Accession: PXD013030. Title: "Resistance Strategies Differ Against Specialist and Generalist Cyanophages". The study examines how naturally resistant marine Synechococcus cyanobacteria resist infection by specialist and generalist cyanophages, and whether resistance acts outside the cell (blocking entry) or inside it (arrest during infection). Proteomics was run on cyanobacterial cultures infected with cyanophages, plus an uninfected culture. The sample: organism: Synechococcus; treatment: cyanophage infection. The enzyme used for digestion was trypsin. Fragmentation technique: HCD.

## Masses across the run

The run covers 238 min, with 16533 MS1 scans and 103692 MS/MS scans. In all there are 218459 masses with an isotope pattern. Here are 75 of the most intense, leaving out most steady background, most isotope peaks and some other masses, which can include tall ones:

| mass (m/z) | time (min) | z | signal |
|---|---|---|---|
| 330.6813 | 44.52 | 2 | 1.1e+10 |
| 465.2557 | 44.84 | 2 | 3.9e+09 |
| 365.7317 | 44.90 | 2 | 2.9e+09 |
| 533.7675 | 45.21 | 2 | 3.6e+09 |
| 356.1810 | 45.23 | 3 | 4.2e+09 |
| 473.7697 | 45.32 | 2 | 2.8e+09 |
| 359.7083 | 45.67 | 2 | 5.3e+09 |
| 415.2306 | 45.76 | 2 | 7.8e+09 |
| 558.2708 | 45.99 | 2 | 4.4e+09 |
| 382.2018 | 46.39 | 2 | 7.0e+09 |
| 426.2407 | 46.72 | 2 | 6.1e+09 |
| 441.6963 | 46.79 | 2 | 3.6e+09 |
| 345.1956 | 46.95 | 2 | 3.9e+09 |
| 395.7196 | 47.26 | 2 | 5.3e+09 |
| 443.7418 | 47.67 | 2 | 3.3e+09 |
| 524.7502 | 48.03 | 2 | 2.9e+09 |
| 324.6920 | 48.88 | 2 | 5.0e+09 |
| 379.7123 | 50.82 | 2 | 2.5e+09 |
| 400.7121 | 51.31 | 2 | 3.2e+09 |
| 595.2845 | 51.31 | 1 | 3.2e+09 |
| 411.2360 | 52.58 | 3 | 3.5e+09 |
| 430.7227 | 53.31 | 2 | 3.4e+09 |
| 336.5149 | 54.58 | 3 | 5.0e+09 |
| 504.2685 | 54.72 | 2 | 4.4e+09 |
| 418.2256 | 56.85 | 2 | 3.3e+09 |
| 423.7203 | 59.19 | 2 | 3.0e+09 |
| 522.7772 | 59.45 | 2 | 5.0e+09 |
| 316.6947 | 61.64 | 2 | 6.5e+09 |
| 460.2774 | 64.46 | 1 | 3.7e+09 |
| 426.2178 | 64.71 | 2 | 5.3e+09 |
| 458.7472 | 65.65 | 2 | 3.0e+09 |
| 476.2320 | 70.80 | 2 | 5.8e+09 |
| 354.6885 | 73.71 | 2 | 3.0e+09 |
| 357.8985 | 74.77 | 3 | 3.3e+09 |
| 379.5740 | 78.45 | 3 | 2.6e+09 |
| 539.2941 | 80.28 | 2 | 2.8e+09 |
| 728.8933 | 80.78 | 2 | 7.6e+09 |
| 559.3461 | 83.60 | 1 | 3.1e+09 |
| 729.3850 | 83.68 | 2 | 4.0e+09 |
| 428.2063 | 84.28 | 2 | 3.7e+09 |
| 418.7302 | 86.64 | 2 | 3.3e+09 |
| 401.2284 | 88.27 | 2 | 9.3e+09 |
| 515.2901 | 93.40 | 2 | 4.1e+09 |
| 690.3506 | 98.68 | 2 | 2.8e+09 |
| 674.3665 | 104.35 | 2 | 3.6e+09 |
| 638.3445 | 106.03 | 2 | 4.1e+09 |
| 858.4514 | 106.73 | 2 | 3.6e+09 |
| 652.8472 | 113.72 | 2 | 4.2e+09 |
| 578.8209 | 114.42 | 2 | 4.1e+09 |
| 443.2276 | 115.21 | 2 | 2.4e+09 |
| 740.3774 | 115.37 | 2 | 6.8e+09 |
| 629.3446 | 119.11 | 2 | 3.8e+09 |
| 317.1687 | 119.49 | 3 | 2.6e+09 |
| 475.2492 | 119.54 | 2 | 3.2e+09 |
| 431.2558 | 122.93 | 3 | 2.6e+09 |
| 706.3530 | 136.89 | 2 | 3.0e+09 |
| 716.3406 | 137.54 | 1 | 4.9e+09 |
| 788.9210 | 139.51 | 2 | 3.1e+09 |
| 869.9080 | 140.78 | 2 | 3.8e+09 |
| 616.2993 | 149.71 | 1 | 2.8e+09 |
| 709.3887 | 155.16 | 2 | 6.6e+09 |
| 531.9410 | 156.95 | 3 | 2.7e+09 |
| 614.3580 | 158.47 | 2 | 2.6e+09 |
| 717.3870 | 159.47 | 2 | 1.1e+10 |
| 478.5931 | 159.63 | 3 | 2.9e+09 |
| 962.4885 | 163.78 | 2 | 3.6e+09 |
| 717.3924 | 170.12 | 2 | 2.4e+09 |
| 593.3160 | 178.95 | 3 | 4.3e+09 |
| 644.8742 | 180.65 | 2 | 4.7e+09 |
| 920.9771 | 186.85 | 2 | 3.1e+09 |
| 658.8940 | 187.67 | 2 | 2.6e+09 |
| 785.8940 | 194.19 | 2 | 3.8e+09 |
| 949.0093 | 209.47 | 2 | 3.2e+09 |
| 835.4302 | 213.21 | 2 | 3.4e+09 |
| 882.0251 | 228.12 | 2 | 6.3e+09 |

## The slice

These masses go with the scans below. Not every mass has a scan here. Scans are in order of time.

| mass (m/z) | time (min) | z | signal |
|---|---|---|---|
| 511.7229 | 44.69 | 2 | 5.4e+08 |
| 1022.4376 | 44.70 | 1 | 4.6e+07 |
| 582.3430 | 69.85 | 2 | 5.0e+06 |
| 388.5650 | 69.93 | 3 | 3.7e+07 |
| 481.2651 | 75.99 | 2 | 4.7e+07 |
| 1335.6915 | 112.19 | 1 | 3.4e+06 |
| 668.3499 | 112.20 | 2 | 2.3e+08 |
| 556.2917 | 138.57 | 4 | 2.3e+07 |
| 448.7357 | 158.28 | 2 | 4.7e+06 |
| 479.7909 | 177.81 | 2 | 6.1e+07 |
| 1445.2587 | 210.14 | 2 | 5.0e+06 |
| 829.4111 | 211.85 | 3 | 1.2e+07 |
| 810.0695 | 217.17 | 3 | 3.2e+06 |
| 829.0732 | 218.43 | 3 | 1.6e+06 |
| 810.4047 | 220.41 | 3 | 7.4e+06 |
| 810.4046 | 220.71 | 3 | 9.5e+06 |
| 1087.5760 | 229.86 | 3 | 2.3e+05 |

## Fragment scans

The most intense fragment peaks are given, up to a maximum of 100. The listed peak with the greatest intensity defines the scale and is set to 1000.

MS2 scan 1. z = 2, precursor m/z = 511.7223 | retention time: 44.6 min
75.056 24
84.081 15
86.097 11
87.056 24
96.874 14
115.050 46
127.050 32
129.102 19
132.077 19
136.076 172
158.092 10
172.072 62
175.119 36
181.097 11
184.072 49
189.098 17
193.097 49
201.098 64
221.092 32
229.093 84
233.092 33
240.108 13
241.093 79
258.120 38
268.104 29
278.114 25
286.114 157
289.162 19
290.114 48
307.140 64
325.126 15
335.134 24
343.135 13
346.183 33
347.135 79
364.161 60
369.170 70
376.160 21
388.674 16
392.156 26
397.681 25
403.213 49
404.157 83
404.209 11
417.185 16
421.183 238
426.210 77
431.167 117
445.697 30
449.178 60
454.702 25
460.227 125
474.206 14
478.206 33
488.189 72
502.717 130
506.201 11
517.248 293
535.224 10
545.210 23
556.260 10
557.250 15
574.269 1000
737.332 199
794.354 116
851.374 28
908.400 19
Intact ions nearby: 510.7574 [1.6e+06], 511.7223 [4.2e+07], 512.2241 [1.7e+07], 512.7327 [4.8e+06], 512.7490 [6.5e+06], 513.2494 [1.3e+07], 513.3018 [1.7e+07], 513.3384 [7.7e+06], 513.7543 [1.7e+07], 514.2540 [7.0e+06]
Shortlist: {"GGGGGYGGGGGGGR": "99%"}
Labelled peaks: 87.056 [a2], 115.050 [b2], 136.076 [Y immonium], 158.092 [y1-NH3], 172.072 [b3], 175.119 [y1], 193.097 [int GY-CO], 201.098 [a4], 221.092 [int GY], 229.093 [b4], 258.120 [a5], 268.104 [b5-H2O], 278.114 [int GGY], 286.114 [b5], 289.162 [y3], 335.134 [int GGGY], 346.183 [y4], 369.170 [y9^2], 397.681 [y10^2], 421.183 [a6], 431.167 [b6-H2O], 449.178 [b6], 454.702 [y12^2], 460.227 [y6], 478.206 [a7], 488.189 [b7-H2O], 502.717 [precursor-H2O^2], 506.201 [b7], 517.248 [y7], 545.210 [b8-H2O], 574.269 [y8], 737.332 [y9], 794.354 [y10], 851.374 [y11], 908.400 [y12]

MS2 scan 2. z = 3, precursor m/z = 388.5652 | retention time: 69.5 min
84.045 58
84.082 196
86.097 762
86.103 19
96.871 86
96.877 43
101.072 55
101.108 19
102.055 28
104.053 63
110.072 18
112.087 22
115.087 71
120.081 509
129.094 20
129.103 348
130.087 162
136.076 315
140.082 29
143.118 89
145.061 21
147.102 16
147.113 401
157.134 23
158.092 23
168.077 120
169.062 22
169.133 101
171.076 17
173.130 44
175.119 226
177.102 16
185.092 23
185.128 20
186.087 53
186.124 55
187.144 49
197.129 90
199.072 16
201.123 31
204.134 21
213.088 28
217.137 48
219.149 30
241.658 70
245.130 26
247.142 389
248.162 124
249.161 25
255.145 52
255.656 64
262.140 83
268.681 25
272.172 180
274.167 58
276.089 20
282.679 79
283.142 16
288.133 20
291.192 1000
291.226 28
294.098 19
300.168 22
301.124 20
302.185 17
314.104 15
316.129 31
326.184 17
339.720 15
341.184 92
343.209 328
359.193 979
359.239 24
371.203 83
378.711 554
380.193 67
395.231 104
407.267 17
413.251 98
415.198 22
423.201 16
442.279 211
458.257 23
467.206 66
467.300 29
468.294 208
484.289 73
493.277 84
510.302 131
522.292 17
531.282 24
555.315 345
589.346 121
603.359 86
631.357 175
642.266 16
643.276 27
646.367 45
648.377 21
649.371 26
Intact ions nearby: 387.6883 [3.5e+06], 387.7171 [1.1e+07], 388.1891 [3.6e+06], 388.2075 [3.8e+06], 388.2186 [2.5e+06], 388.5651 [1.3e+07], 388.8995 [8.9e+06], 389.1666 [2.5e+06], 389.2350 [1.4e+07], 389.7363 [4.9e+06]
Shortlist: {"IGKNPVPVPDK": "99%"}
Labelled peaks: 84.082 [K-NH3 immonium], 86.097 [L/I immonium], 101.108 [K immonium], 129.103 [y1-H2O], 130.087 [y1-NH3], 143.118 [a2], 147.113 [y1], 247.142 [b5-NH3^2], 255.656 [b5^2], 262.140 [y2], 300.168 [int GKN], 341.184 [y3-H2O], 359.193 [y3], 413.251 [b4], 458.257 [y4], 493.277 [b5-NH3], 510.302 [b5], 555.315 [y5]

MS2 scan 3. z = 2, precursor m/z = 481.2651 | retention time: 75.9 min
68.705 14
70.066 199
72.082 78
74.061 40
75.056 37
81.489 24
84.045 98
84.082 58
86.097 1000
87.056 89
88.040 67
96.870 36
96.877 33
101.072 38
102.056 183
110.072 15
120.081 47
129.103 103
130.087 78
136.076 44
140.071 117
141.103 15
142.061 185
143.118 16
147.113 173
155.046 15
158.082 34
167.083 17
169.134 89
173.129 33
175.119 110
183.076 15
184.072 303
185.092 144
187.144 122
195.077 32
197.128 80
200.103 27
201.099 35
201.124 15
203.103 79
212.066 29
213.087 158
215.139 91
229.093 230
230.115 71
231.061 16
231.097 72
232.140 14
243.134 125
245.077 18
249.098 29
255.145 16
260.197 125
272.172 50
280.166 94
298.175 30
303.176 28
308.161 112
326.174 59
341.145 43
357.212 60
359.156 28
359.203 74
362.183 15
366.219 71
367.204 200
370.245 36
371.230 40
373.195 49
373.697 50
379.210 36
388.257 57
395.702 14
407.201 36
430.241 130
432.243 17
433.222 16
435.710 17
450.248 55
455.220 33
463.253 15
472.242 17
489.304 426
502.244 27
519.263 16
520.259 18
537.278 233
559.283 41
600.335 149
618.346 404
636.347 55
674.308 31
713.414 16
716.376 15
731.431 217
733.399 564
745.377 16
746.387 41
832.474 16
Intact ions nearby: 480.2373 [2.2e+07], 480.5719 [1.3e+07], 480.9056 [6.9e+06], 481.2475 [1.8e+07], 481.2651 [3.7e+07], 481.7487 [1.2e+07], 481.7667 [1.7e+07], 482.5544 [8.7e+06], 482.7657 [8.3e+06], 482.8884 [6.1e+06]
Shortlist: {"ETLETQIK": "99%"}
Labelled peaks: 74.061 [T immonium], 84.045 [E-H2O immonium], 84.082 [K-NH3 immonium], 86.097 [L/I immonium], 101.072 [Q immonium], 102.056 [a1], 129.103 [y1-H2O], 130.087 [y1-NH3], 147.113 [y1], 203.103 [a2], 213.087 [b2-H2O], 231.097 [b2], 260.197 [y2], 326.174 [b3-H2O], 341.145 [int ETQ-H2O], 357.212 [y6-H2O^2], 359.156 [int ETQ], 366.219 [y6^2], 370.245 [y3-H2O], 371.230 [y3-NH3], 388.257 [y3], 472.242 [int LETQ], 489.304 [y4], 600.335 [y5-H2O], 618.346 [y5], 713.414 [y6-H2O], 731.431 [y6], 832.474 [y7]
Probable co-eluting peptide: QHLASLDDEASPR, 3+, precursor 480.24. Ions: 175.119 [y1], 272.172 [y2], 359.203 [y3], 379.210 [b3], 430.241 [y4], 450.248 [b4], 537.278 [b5], 559.283 [y5], 674.308 [y6]

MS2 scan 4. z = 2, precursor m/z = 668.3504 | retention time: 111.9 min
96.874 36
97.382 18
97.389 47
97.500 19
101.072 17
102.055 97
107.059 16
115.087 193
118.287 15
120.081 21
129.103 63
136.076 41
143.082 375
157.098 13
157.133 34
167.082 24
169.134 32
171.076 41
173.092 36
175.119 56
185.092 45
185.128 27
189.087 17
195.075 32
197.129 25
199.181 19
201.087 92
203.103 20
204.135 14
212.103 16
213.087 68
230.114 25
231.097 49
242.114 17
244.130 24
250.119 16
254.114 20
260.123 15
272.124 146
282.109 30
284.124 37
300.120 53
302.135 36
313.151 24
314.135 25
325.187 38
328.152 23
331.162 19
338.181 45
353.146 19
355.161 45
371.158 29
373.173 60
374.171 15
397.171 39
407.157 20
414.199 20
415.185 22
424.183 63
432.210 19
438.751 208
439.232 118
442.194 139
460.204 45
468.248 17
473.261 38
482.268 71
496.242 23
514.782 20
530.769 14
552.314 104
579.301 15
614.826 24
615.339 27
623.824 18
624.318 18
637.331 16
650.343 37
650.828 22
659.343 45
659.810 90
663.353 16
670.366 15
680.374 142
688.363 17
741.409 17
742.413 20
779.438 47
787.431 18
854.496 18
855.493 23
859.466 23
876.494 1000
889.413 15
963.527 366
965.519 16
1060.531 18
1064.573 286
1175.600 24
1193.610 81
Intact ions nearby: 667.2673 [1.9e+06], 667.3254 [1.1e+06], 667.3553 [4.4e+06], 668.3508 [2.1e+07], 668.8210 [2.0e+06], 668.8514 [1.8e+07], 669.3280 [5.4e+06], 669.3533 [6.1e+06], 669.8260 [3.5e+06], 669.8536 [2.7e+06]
Shortlist: {"AAETSPVQLTYR": "99%"}
Labelled peaks: 101.072 [Q immonium], 102.055 [E immonium], 115.087 [a2], 136.076 [Y immonium], 143.082 [b2], 157.098 [int SP-CO], 167.082 [int SP-H2O], 169.134 [int PV-CO], 171.076 [int TS-H2O], 173.092 [int AE-CO], 175.119 [y1], 185.092 [int SP], 189.087 [int TS], 197.129 [int PV], 201.087 [int AE], 203.103 [int ET-CO], 213.087 [int ET-H2O], 231.097 [int ET], 244.130 [a3], 254.114 [b3-H2O], 272.124 [b3], 284.124 [int AET-H2O], 302.135 [int AET], 325.187 [int PVQ], 338.181 [y2], 355.161 [b4-H2O], 373.173 [b4], 415.185 [int ETSP], 432.210 [a5], 438.751 [y7^2], 439.232 [y3], 442.194 [b5-H2O], 460.204 [b5], 473.261 [y8-H2O^2], 482.268 [y8^2], 552.314 [y4], 623.824 [y11-H2O^2], 624.318 [y11-NH3^2], 659.343 [precursor-H2O^2], 663.353 [y5-NH3], 680.374 [y5], 779.438 [y6], 859.466 [y7-NH3], 876.494 [y7], 963.527 [y8], 1064.573 [y9], 1175.600 [y10-H2O], 1193.610 [y10]

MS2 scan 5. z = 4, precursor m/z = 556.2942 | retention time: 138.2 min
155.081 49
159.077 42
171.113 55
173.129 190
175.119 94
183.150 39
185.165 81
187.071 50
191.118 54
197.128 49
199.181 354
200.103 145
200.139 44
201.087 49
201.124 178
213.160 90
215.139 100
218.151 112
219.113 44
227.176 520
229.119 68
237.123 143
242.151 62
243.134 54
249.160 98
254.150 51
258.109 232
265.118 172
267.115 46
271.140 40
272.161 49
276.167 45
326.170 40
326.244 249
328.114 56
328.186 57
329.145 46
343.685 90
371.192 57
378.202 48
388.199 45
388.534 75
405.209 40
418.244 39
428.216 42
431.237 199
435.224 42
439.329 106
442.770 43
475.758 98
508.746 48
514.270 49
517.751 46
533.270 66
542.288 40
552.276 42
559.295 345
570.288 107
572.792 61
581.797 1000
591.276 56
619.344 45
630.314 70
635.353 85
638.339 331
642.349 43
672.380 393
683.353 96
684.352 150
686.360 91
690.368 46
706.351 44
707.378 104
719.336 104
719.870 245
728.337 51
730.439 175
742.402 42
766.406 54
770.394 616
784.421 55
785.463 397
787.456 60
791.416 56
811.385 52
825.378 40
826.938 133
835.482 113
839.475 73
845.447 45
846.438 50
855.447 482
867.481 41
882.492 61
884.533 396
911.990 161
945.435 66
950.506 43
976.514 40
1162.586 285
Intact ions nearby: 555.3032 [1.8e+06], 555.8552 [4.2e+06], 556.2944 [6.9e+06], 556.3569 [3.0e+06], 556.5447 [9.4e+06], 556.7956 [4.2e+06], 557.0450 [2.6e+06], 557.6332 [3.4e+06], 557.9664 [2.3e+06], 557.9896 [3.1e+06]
Shortlist: {"AAGAELGITYLPDDKGRFEAK": "99%"}
Labelled peaks: 200.103 [b3], 200.139 [y2-H2O], 201.124 [y2-NH3], 218.151 [y2], 254.150 [int GIT-H2O], 258.109 [int GAE], 271.140 [b4], 272.161 [int GIT], 326.170 [int LPD], 328.114 [int PDD], 329.145 [int AGAE], 371.192 [int GAEL], 378.202 [int ITY], 388.199 [y10^3], 418.244 [y7^2], 435.224 [int GITY], 475.758 [y8^2], 533.270 [y9^2], 552.276 [b7-H2O], 570.288 [b7], 572.792 [y10-H2O^2], 581.797 [y10^2], 638.339 [y11^2], 707.378 [y6], 719.870 [y12^2], 766.406 [b9-H2O], 770.394 [y13^2], 784.421 [b9], 826.938 [y14^2], 835.482 [y7], 846.438 [y15-H2O^2], 855.447 [y15^2], 911.990 [y16^2], 950.506 [y8], 976.514 [y17^2], 1162.586 [y10]

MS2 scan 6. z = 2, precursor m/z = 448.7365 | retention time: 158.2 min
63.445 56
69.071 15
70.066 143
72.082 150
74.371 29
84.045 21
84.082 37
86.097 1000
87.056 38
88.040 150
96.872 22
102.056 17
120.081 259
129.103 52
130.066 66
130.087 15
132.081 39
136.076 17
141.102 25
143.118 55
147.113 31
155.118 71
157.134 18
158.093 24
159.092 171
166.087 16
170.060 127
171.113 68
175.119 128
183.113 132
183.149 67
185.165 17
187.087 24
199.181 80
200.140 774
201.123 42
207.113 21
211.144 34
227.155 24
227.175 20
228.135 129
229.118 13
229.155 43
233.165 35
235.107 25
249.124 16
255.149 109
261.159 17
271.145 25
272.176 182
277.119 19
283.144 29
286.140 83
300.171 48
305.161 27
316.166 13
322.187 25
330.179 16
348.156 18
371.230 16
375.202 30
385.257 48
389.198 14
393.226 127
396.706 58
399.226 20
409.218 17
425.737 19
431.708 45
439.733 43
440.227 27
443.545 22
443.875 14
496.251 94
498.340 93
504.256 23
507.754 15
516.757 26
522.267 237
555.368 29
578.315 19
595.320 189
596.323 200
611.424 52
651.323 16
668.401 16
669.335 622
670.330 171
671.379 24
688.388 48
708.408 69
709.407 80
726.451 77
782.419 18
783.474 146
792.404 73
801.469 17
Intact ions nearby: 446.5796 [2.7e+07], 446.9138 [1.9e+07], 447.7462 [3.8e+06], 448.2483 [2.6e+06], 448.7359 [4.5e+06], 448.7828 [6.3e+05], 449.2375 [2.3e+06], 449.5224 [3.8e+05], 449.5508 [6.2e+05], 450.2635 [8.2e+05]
Shortlist: {"NLFEAFR": "99%"}
Labelled peaks: 84.045 [E-H2O immonium], 86.097 [L/I immonium], 87.056 [a1], 102.056 [E immonium], 120.081 [F immonium], 158.093 [y1-NH3], 175.119 [y1], 200.140 [a2], 228.135 [b2], 233.165 [int LF-CO], 249.124 [int FE-CO], 261.159 [int LF], 277.119 [int FE], 305.161 [y2-NH3], 322.187 [y2], 348.156 [int FEA], 375.202 [b3], 393.226 [y3], 439.733 [precursor-H2O^2], 504.256 [y4-H2O], 522.267 [y4], 651.323 [y5-H2O], 669.335 [y5], 782.419 [y6]

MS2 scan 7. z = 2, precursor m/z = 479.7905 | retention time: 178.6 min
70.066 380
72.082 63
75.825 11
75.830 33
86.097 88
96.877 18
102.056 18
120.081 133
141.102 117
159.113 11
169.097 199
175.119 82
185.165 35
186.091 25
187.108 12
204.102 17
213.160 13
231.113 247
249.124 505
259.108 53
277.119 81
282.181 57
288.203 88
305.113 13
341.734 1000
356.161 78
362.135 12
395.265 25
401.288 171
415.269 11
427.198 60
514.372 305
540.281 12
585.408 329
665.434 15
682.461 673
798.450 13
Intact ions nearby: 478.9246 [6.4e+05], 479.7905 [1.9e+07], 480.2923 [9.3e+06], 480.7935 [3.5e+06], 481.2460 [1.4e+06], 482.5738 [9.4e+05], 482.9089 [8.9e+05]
Shortlist: {"EFPALLLR": "99%"}
Labelled peaks: 70.066 [P immonium], 86.097 [L/I immonium], 102.056 [a1], 120.081 [F immonium], 141.102 [int PA-CO], 169.097 [int PA], 175.119 [y1], 249.124 [a2], 259.108 [b2-H2O], 277.119 [b2], 282.181 [int PAL], 288.203 [y2], 341.734 [y6^2], 356.161 [b3-H2O], 395.265 [int PALL], 401.288 [y3], 415.269 [y7^2], 427.198 [b4-H2O], 514.372 [y4], 540.281 [b5-H2O], 585.408 [y5], 665.434 [y6-NH3], 682.461 [y6]

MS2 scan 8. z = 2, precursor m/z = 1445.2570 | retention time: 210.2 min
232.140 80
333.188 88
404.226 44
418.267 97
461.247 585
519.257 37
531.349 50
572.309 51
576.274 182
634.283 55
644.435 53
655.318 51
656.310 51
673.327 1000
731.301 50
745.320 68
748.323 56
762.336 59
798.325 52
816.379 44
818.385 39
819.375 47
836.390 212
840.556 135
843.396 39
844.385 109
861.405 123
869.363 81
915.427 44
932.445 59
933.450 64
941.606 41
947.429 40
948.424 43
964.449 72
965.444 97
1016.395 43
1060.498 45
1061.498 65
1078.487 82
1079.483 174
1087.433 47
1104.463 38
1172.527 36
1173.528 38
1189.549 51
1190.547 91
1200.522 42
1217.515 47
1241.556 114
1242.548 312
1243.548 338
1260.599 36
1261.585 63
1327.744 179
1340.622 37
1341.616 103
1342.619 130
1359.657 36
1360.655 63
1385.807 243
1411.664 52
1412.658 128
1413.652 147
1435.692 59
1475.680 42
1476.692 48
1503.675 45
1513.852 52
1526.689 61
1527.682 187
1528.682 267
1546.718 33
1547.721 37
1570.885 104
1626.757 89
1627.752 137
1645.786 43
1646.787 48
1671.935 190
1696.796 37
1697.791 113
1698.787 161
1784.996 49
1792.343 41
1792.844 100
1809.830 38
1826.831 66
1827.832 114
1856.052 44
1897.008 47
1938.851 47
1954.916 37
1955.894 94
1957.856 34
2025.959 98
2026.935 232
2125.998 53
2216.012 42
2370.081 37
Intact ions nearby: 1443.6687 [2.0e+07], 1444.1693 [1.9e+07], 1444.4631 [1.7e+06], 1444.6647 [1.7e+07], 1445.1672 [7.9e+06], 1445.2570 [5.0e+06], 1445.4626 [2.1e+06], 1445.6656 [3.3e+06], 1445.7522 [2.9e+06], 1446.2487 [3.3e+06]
Shortlist: {"QVEDTNQAM[+15.9949]AITGGAPAEFTPVLLGITK as its M+1 isotope": "90%"}
Labelled peaks: 418.267 [y4], 531.349 [y5], 644.435 [y6], 798.325 [b7-NH3], 840.556 [y8], 869.363 [b8-NH3], 941.606 [y9], 1016.395 [b9-NH3], 1087.433 [b10-NH3], 1104.463 [b10], 1200.522 [b11-NH3], 1385.807 [y13], 1475.680 [a15], 1476.692 [a15 iso1], 1503.675 [b15], 1513.852 [y15], 1570.885 [y16], 1671.935 [y17], 1856.052 [y19]

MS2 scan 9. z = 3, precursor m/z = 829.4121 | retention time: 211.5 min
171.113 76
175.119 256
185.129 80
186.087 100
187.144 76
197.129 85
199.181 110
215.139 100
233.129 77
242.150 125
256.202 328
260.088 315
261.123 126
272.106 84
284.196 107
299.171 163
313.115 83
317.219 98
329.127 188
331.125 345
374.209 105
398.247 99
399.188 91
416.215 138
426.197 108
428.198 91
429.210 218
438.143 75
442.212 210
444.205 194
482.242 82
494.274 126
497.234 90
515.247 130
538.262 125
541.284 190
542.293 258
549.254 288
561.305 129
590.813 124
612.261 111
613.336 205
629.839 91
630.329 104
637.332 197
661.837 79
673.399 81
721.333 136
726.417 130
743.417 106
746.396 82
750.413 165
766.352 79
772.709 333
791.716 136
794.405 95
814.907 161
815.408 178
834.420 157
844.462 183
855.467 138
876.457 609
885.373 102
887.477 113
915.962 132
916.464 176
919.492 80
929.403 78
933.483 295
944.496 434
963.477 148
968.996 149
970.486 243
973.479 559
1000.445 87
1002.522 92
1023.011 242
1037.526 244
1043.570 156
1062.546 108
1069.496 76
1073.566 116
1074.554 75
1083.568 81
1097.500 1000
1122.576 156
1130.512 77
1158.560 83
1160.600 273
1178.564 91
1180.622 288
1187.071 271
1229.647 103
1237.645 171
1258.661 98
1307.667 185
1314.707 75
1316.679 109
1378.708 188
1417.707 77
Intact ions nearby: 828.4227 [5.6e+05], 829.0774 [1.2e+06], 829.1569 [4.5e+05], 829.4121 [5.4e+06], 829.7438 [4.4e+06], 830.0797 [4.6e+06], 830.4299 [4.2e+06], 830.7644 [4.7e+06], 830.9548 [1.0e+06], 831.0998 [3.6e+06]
Shortlist: {"[+42.0106]-VGPM[+15.9949]VNGDGLATSWVGHIVFTDR": "35%"}
Labelled peaks: 171.113 [a2], 175.119 [y1], 261.123 [y4-NH3^2], 538.262 [y4], 637.332 [y5], 750.413 [y6], 885.373 [b9], 887.477 [y7], 915.962 [y17^2], 916.464 [y17^2 iso1], 944.496 [y8], 1043.570 [y9], 1069.496 [b11], 1229.647 [y10], 1316.679 [y11]

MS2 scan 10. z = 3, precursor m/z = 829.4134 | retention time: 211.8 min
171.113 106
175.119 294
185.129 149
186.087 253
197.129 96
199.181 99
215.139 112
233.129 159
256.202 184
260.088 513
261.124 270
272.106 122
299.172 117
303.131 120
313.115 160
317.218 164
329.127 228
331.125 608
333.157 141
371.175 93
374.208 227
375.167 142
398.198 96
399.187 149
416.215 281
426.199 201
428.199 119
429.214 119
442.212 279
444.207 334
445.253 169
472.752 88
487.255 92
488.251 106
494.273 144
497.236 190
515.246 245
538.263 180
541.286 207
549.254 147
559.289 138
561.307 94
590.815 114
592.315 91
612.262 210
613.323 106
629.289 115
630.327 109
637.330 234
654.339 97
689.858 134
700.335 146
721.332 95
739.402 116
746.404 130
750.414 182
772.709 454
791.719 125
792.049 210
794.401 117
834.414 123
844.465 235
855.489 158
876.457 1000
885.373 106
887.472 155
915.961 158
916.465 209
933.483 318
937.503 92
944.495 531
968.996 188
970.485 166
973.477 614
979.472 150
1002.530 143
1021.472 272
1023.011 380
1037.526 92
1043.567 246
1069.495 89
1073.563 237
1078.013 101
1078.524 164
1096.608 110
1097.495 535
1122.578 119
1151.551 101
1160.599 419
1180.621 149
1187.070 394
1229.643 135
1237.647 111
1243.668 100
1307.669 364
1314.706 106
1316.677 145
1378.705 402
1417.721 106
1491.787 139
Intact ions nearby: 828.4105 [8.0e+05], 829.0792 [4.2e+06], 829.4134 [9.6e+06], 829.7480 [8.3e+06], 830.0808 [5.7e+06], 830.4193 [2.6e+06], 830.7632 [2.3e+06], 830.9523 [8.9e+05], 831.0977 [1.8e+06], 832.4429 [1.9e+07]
Shortlist: {"[+42.0106]-VGPM[+15.9949]VNGDGLATSWVGHIVFTDR": "80%"}
Labelled peaks: 171.113 [a2], 175.119 [y1], 261.124 [y4-NH3^2], 472.752 [y8^2], 538.263 [y4], 637.330 [y5], 750.414 [y6], 885.373 [b9], 887.472 [y7], 915.961 [y17^2], 916.465 [y17^2 iso1], 944.495 [y8], 1043.567 [y9], 1069.495 [b11], 1229.643 [y10], 1316.677 [y11], 1417.721 [y12]

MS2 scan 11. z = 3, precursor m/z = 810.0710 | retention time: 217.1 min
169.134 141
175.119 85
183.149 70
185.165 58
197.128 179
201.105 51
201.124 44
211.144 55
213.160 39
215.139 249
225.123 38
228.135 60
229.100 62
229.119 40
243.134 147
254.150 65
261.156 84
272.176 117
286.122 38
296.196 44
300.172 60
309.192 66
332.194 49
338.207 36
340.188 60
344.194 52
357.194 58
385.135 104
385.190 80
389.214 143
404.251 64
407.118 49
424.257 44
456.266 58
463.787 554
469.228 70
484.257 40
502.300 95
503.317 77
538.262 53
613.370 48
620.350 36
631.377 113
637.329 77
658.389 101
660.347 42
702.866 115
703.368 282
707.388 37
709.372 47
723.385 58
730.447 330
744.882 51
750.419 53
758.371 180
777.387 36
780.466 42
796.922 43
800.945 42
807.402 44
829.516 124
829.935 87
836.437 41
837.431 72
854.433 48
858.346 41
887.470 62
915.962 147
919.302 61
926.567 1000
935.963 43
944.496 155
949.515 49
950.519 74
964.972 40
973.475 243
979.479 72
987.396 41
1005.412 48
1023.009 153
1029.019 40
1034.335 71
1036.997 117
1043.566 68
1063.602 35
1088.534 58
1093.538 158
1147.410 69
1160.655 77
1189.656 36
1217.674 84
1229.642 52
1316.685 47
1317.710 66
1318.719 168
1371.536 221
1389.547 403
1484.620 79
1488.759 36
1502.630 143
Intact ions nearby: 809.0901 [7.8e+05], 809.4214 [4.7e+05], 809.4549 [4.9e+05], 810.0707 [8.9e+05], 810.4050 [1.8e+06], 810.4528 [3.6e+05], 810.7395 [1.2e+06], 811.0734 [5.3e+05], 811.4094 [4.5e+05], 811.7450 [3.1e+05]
Shortlist: {"VGPMVNGDGLATSWVGHIVFTDR": "90%"}
Labelled peaks: 175.119 [y1], 254.150 [b3], 357.194 [a4], 385.190 [b4], 456.266 [a5], 484.257 [b5], 538.262 [y4], 637.329 [y5], 709.372 [y12^2], 744.882 [y13^2], 750.419 [y6], 829.935 [y15^2], 887.470 [y7], 915.962 [y17^2], 944.496 [y8], 1043.566 [y9], 1229.642 [y10], 1316.685 [y11], 1488.759 [y13]

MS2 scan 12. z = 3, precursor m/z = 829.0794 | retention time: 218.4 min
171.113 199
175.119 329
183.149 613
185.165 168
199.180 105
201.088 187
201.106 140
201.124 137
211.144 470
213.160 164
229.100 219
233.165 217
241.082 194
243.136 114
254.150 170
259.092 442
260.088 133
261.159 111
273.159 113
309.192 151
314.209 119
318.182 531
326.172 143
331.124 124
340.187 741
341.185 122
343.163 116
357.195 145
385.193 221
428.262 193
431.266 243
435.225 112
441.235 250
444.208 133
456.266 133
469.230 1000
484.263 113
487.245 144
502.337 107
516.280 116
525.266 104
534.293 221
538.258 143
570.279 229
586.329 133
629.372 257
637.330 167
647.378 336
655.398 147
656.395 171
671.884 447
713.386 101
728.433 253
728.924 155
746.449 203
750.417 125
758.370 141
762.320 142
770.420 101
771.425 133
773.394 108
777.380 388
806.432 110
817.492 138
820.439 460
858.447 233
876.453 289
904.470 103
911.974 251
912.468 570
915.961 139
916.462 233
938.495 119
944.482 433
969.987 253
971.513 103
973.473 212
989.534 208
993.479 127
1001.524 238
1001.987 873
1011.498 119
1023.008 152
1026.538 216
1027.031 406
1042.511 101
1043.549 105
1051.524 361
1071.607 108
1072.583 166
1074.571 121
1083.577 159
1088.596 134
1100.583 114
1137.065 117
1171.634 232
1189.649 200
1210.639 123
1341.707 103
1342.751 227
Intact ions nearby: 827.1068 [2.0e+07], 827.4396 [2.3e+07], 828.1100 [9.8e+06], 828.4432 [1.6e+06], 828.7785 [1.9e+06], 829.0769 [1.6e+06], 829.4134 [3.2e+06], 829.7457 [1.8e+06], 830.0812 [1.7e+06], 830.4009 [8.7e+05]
Shortlist: {"VGPMVNGDGLATSWVGH[+57.0215]IVFTDR": "35%"}
Labelled peaks: 175.119 [y1], 254.150 [b3], 357.195 [a4], 385.193 [b4], 456.266 [a5], 484.263 [b5], 538.258 [y4], 637.330 [y5], 750.417 [y6], 773.394 [y13^2], 858.447 [y15^2], 915.961 [y16^2], 916.462 [y16^2 iso1], 944.482 [y7], 993.479 [b11-H2O], 1001.524 [y8], 1011.498 [b11], 1042.511 [y19-NH3^2], 1100.583 [y9]

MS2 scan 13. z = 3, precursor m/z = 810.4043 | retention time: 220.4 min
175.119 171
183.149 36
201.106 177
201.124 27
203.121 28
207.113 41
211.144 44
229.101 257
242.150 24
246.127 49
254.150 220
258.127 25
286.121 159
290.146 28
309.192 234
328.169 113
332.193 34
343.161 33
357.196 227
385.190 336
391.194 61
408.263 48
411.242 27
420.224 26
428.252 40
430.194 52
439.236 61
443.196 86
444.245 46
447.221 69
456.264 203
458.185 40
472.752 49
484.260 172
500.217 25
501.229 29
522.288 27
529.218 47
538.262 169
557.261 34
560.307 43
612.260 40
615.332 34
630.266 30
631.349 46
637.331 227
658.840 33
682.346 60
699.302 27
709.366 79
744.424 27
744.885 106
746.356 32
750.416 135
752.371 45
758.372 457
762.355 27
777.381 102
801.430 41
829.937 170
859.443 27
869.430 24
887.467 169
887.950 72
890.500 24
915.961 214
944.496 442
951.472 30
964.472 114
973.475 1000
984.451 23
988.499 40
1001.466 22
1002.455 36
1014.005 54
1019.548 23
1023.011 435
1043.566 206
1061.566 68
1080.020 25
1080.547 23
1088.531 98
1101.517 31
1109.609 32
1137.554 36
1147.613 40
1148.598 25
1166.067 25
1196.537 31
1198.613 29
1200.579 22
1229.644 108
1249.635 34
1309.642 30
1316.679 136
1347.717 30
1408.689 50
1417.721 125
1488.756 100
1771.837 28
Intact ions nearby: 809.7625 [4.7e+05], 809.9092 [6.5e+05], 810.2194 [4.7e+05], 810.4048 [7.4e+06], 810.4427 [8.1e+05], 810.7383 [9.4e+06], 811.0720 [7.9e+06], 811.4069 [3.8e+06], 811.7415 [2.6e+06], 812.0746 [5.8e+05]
Compared with scan 11, the neutral mass is about 1.00 Da heavier. The peaks in common include that scan's y9, y10, y11, y12^2, y13, y13^2, y15^2 and y17^2.
Shortlist: {"VGPMVN[+0.9840]GDGLATSWVGHIVFTDR": "98%"}
Labelled peaks: 175.119 [y1], 201.106 [int PM-CO], 229.101 [int PM], 242.150 [int GLA], 254.150 [b3], 286.121 [int GPM], 290.146 [y2], 328.169 [int PMV], 343.161 [int GDGL], 357.196 [a4], 385.190 [b4], 391.194 [y3], 443.196 [int PMVN[+0.9840]], 444.245 [y7^2], 456.264 [a5], 472.752 [y8^2], 484.260 [b5], 500.217 [int PMVN[+0.9840]G], 522.288 [y9^2], 538.262 [y4], 615.332 [y10^2], 637.331 [y5], 658.840 [y11^2], 709.366 [y12^2], 744.885 [y13^2], 750.416 [y6], 758.372 [y21^3], 777.381 [y22^3], 801.430 [y14^2], 829.937 [y15^2], 887.467 [y7], 915.961 [y17^2], 944.496 [y8], 964.472 [y18-H2O^2], 973.475 [y18^2], 1014.005 [y19-H2O^2], 1023.011 [y19^2], 1043.566 [y9], 1080.020 [y20-NH3^2], 1088.531 [y20^2], 1229.644 [y10], 1316.679 [y11], 1417.721 [y12], 1488.756 [y13]

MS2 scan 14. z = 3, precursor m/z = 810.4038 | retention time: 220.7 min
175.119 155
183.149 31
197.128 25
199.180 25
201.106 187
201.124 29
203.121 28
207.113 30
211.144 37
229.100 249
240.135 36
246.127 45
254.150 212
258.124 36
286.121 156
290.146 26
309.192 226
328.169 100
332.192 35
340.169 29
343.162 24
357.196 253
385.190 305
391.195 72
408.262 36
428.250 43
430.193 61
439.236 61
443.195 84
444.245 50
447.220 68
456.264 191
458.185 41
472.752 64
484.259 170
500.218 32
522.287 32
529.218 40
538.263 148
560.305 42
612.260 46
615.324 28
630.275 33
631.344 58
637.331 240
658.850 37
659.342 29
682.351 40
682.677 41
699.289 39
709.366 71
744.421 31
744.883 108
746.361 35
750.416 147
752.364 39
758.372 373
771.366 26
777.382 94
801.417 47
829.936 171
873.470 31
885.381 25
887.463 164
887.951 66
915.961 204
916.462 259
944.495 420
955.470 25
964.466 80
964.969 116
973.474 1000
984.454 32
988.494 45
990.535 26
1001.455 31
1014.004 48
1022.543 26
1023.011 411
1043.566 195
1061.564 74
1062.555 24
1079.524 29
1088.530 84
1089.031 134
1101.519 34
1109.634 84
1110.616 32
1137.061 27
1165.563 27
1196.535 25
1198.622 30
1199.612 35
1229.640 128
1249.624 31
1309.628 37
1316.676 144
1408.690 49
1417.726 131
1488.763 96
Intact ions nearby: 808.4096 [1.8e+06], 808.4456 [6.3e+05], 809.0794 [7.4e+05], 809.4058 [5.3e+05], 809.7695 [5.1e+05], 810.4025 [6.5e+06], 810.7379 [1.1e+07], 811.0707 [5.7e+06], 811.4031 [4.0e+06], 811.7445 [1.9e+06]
The same precursor as scan 13 and at about the same time. Shared peaks include scan 13's y13^2, y15^2, y17^2, y18^2, y19^2, y20^2, y21^3 and y22^3.
Shortlist: {"VGPMVN[+0.9840]GDGLATSWVGHIVFTDR": "95%"}
Labelled peaks: 175.119 [y1], 201.106 [int PM-CO], 229.100 [int PM], 254.150 [b3], 286.121 [int GPM], 290.146 [y2], 328.169 [int PMV], 343.162 [int GDGL], 357.196 [a4], 385.190 [b4], 391.195 [y3], 443.195 [int PMVN[+0.9840]], 444.245 [y7^2], 456.264 [a5], 472.752 [y8^2], 484.259 [b5], 500.218 [int PMVN[+0.9840]G], 522.287 [y9^2], 538.263 [y4], 615.324 [y10^2], 637.331 [y5], 709.366 [y12^2], 744.883 [y13^2], 750.416 [y6], 758.372 [y21^3], 777.382 [y22^3], 829.936 [y15^2], 915.961 [y17^2], 916.462 [y17^2 iso1], 944.495 [y8], 964.466 [y18-H2O^2], 964.969 [y18-NH3^2], 973.474 [y18^2], 1014.004 [y19-H2O^2], 1023.011 [y19^2], 1043.566 [y9], 1079.524 [y20-H2O^2], 1088.530 [y20^2], 1089.031 [y20^2 iso1], 1137.061 [y21^2], 1165.563 [y22^2], 1229.640 [y10], 1316.676 [y11], 1417.726 [y12], 1488.763 [y13]

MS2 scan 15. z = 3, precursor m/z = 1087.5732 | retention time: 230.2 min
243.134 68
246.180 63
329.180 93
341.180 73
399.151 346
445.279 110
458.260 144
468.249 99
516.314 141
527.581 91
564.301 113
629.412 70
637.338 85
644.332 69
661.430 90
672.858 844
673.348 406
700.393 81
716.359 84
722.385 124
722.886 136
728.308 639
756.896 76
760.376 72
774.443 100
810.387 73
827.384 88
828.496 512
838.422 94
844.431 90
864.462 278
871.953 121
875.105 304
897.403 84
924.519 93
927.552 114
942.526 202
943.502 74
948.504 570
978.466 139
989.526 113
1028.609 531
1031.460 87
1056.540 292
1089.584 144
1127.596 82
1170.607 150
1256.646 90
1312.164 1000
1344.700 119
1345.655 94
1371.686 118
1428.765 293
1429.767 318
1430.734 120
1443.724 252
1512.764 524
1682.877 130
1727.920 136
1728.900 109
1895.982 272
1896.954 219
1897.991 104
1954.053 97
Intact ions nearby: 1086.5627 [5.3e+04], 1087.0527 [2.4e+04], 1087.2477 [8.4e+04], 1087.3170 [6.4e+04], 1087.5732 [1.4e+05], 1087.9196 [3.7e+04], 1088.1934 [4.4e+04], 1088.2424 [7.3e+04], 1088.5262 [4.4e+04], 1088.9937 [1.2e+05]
Shortlist: {"IEITN[+0.9840]GSLLFVENGQTIDADVTVAQIAAGAVK as its M+2 isotope": "90%"}
Labelled peaks: 243.134 [b2], 246.180 [y2], 445.279 [y5], 516.314 [y6], 716.359 [b7], 828.496 [y9], 924.519 [b9-H2O], 927.552 [y10], 942.526 [b9], 1028.609 [y11], 1089.584 [b10], 1428.765 [y15], 1429.767 [y15 iso1], 1443.724 [y29-NH3^2]

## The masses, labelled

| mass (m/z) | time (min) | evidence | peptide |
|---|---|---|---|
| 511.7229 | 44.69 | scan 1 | GGGGGYGGGGGGGR |
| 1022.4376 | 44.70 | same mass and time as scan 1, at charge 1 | GGGGGYGGGGGGGR |
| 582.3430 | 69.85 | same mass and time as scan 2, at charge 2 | IGKNPVPVPDK |
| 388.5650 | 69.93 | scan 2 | IGKNPVPVPDK |
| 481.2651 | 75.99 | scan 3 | ETLETQIK |
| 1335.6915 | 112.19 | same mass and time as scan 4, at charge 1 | AAETSPVQLTYR |
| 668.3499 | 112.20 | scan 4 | AAETSPVQLTYR |
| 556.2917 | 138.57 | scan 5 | AAGAELGITYLPDDKGRFEAK |
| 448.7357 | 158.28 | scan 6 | NLFEAFR |
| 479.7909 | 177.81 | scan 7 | EFPALLLR |
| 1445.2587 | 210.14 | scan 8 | QVEDTNQAM[+15.9949]AITGGAPAEFTPVLLGITK as its M+1 isotope |
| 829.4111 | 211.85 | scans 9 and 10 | [+42.0106]-VGPM[+15.9949]VNGDGLATSWVGHIVFTDR (uncertain) |
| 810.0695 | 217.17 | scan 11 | VGPMVNGDGLATSWVGHIVFTDR |
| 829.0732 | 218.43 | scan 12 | VGPMVNGDGLATSWVGH[+57.0215]IVFTDR (only a guess) |
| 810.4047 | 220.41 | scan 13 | VGPMVN[+0.9840]GDGLATSWVGHIVFTDR |
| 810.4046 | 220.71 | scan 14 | VGPMVN[+0.9840]GDGLATSWVGHIVFTDR |
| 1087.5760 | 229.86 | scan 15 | IEITN[+0.9840]GSLLFVENGQTIDADVTVAQIAAGAVK as its M+2 isotope |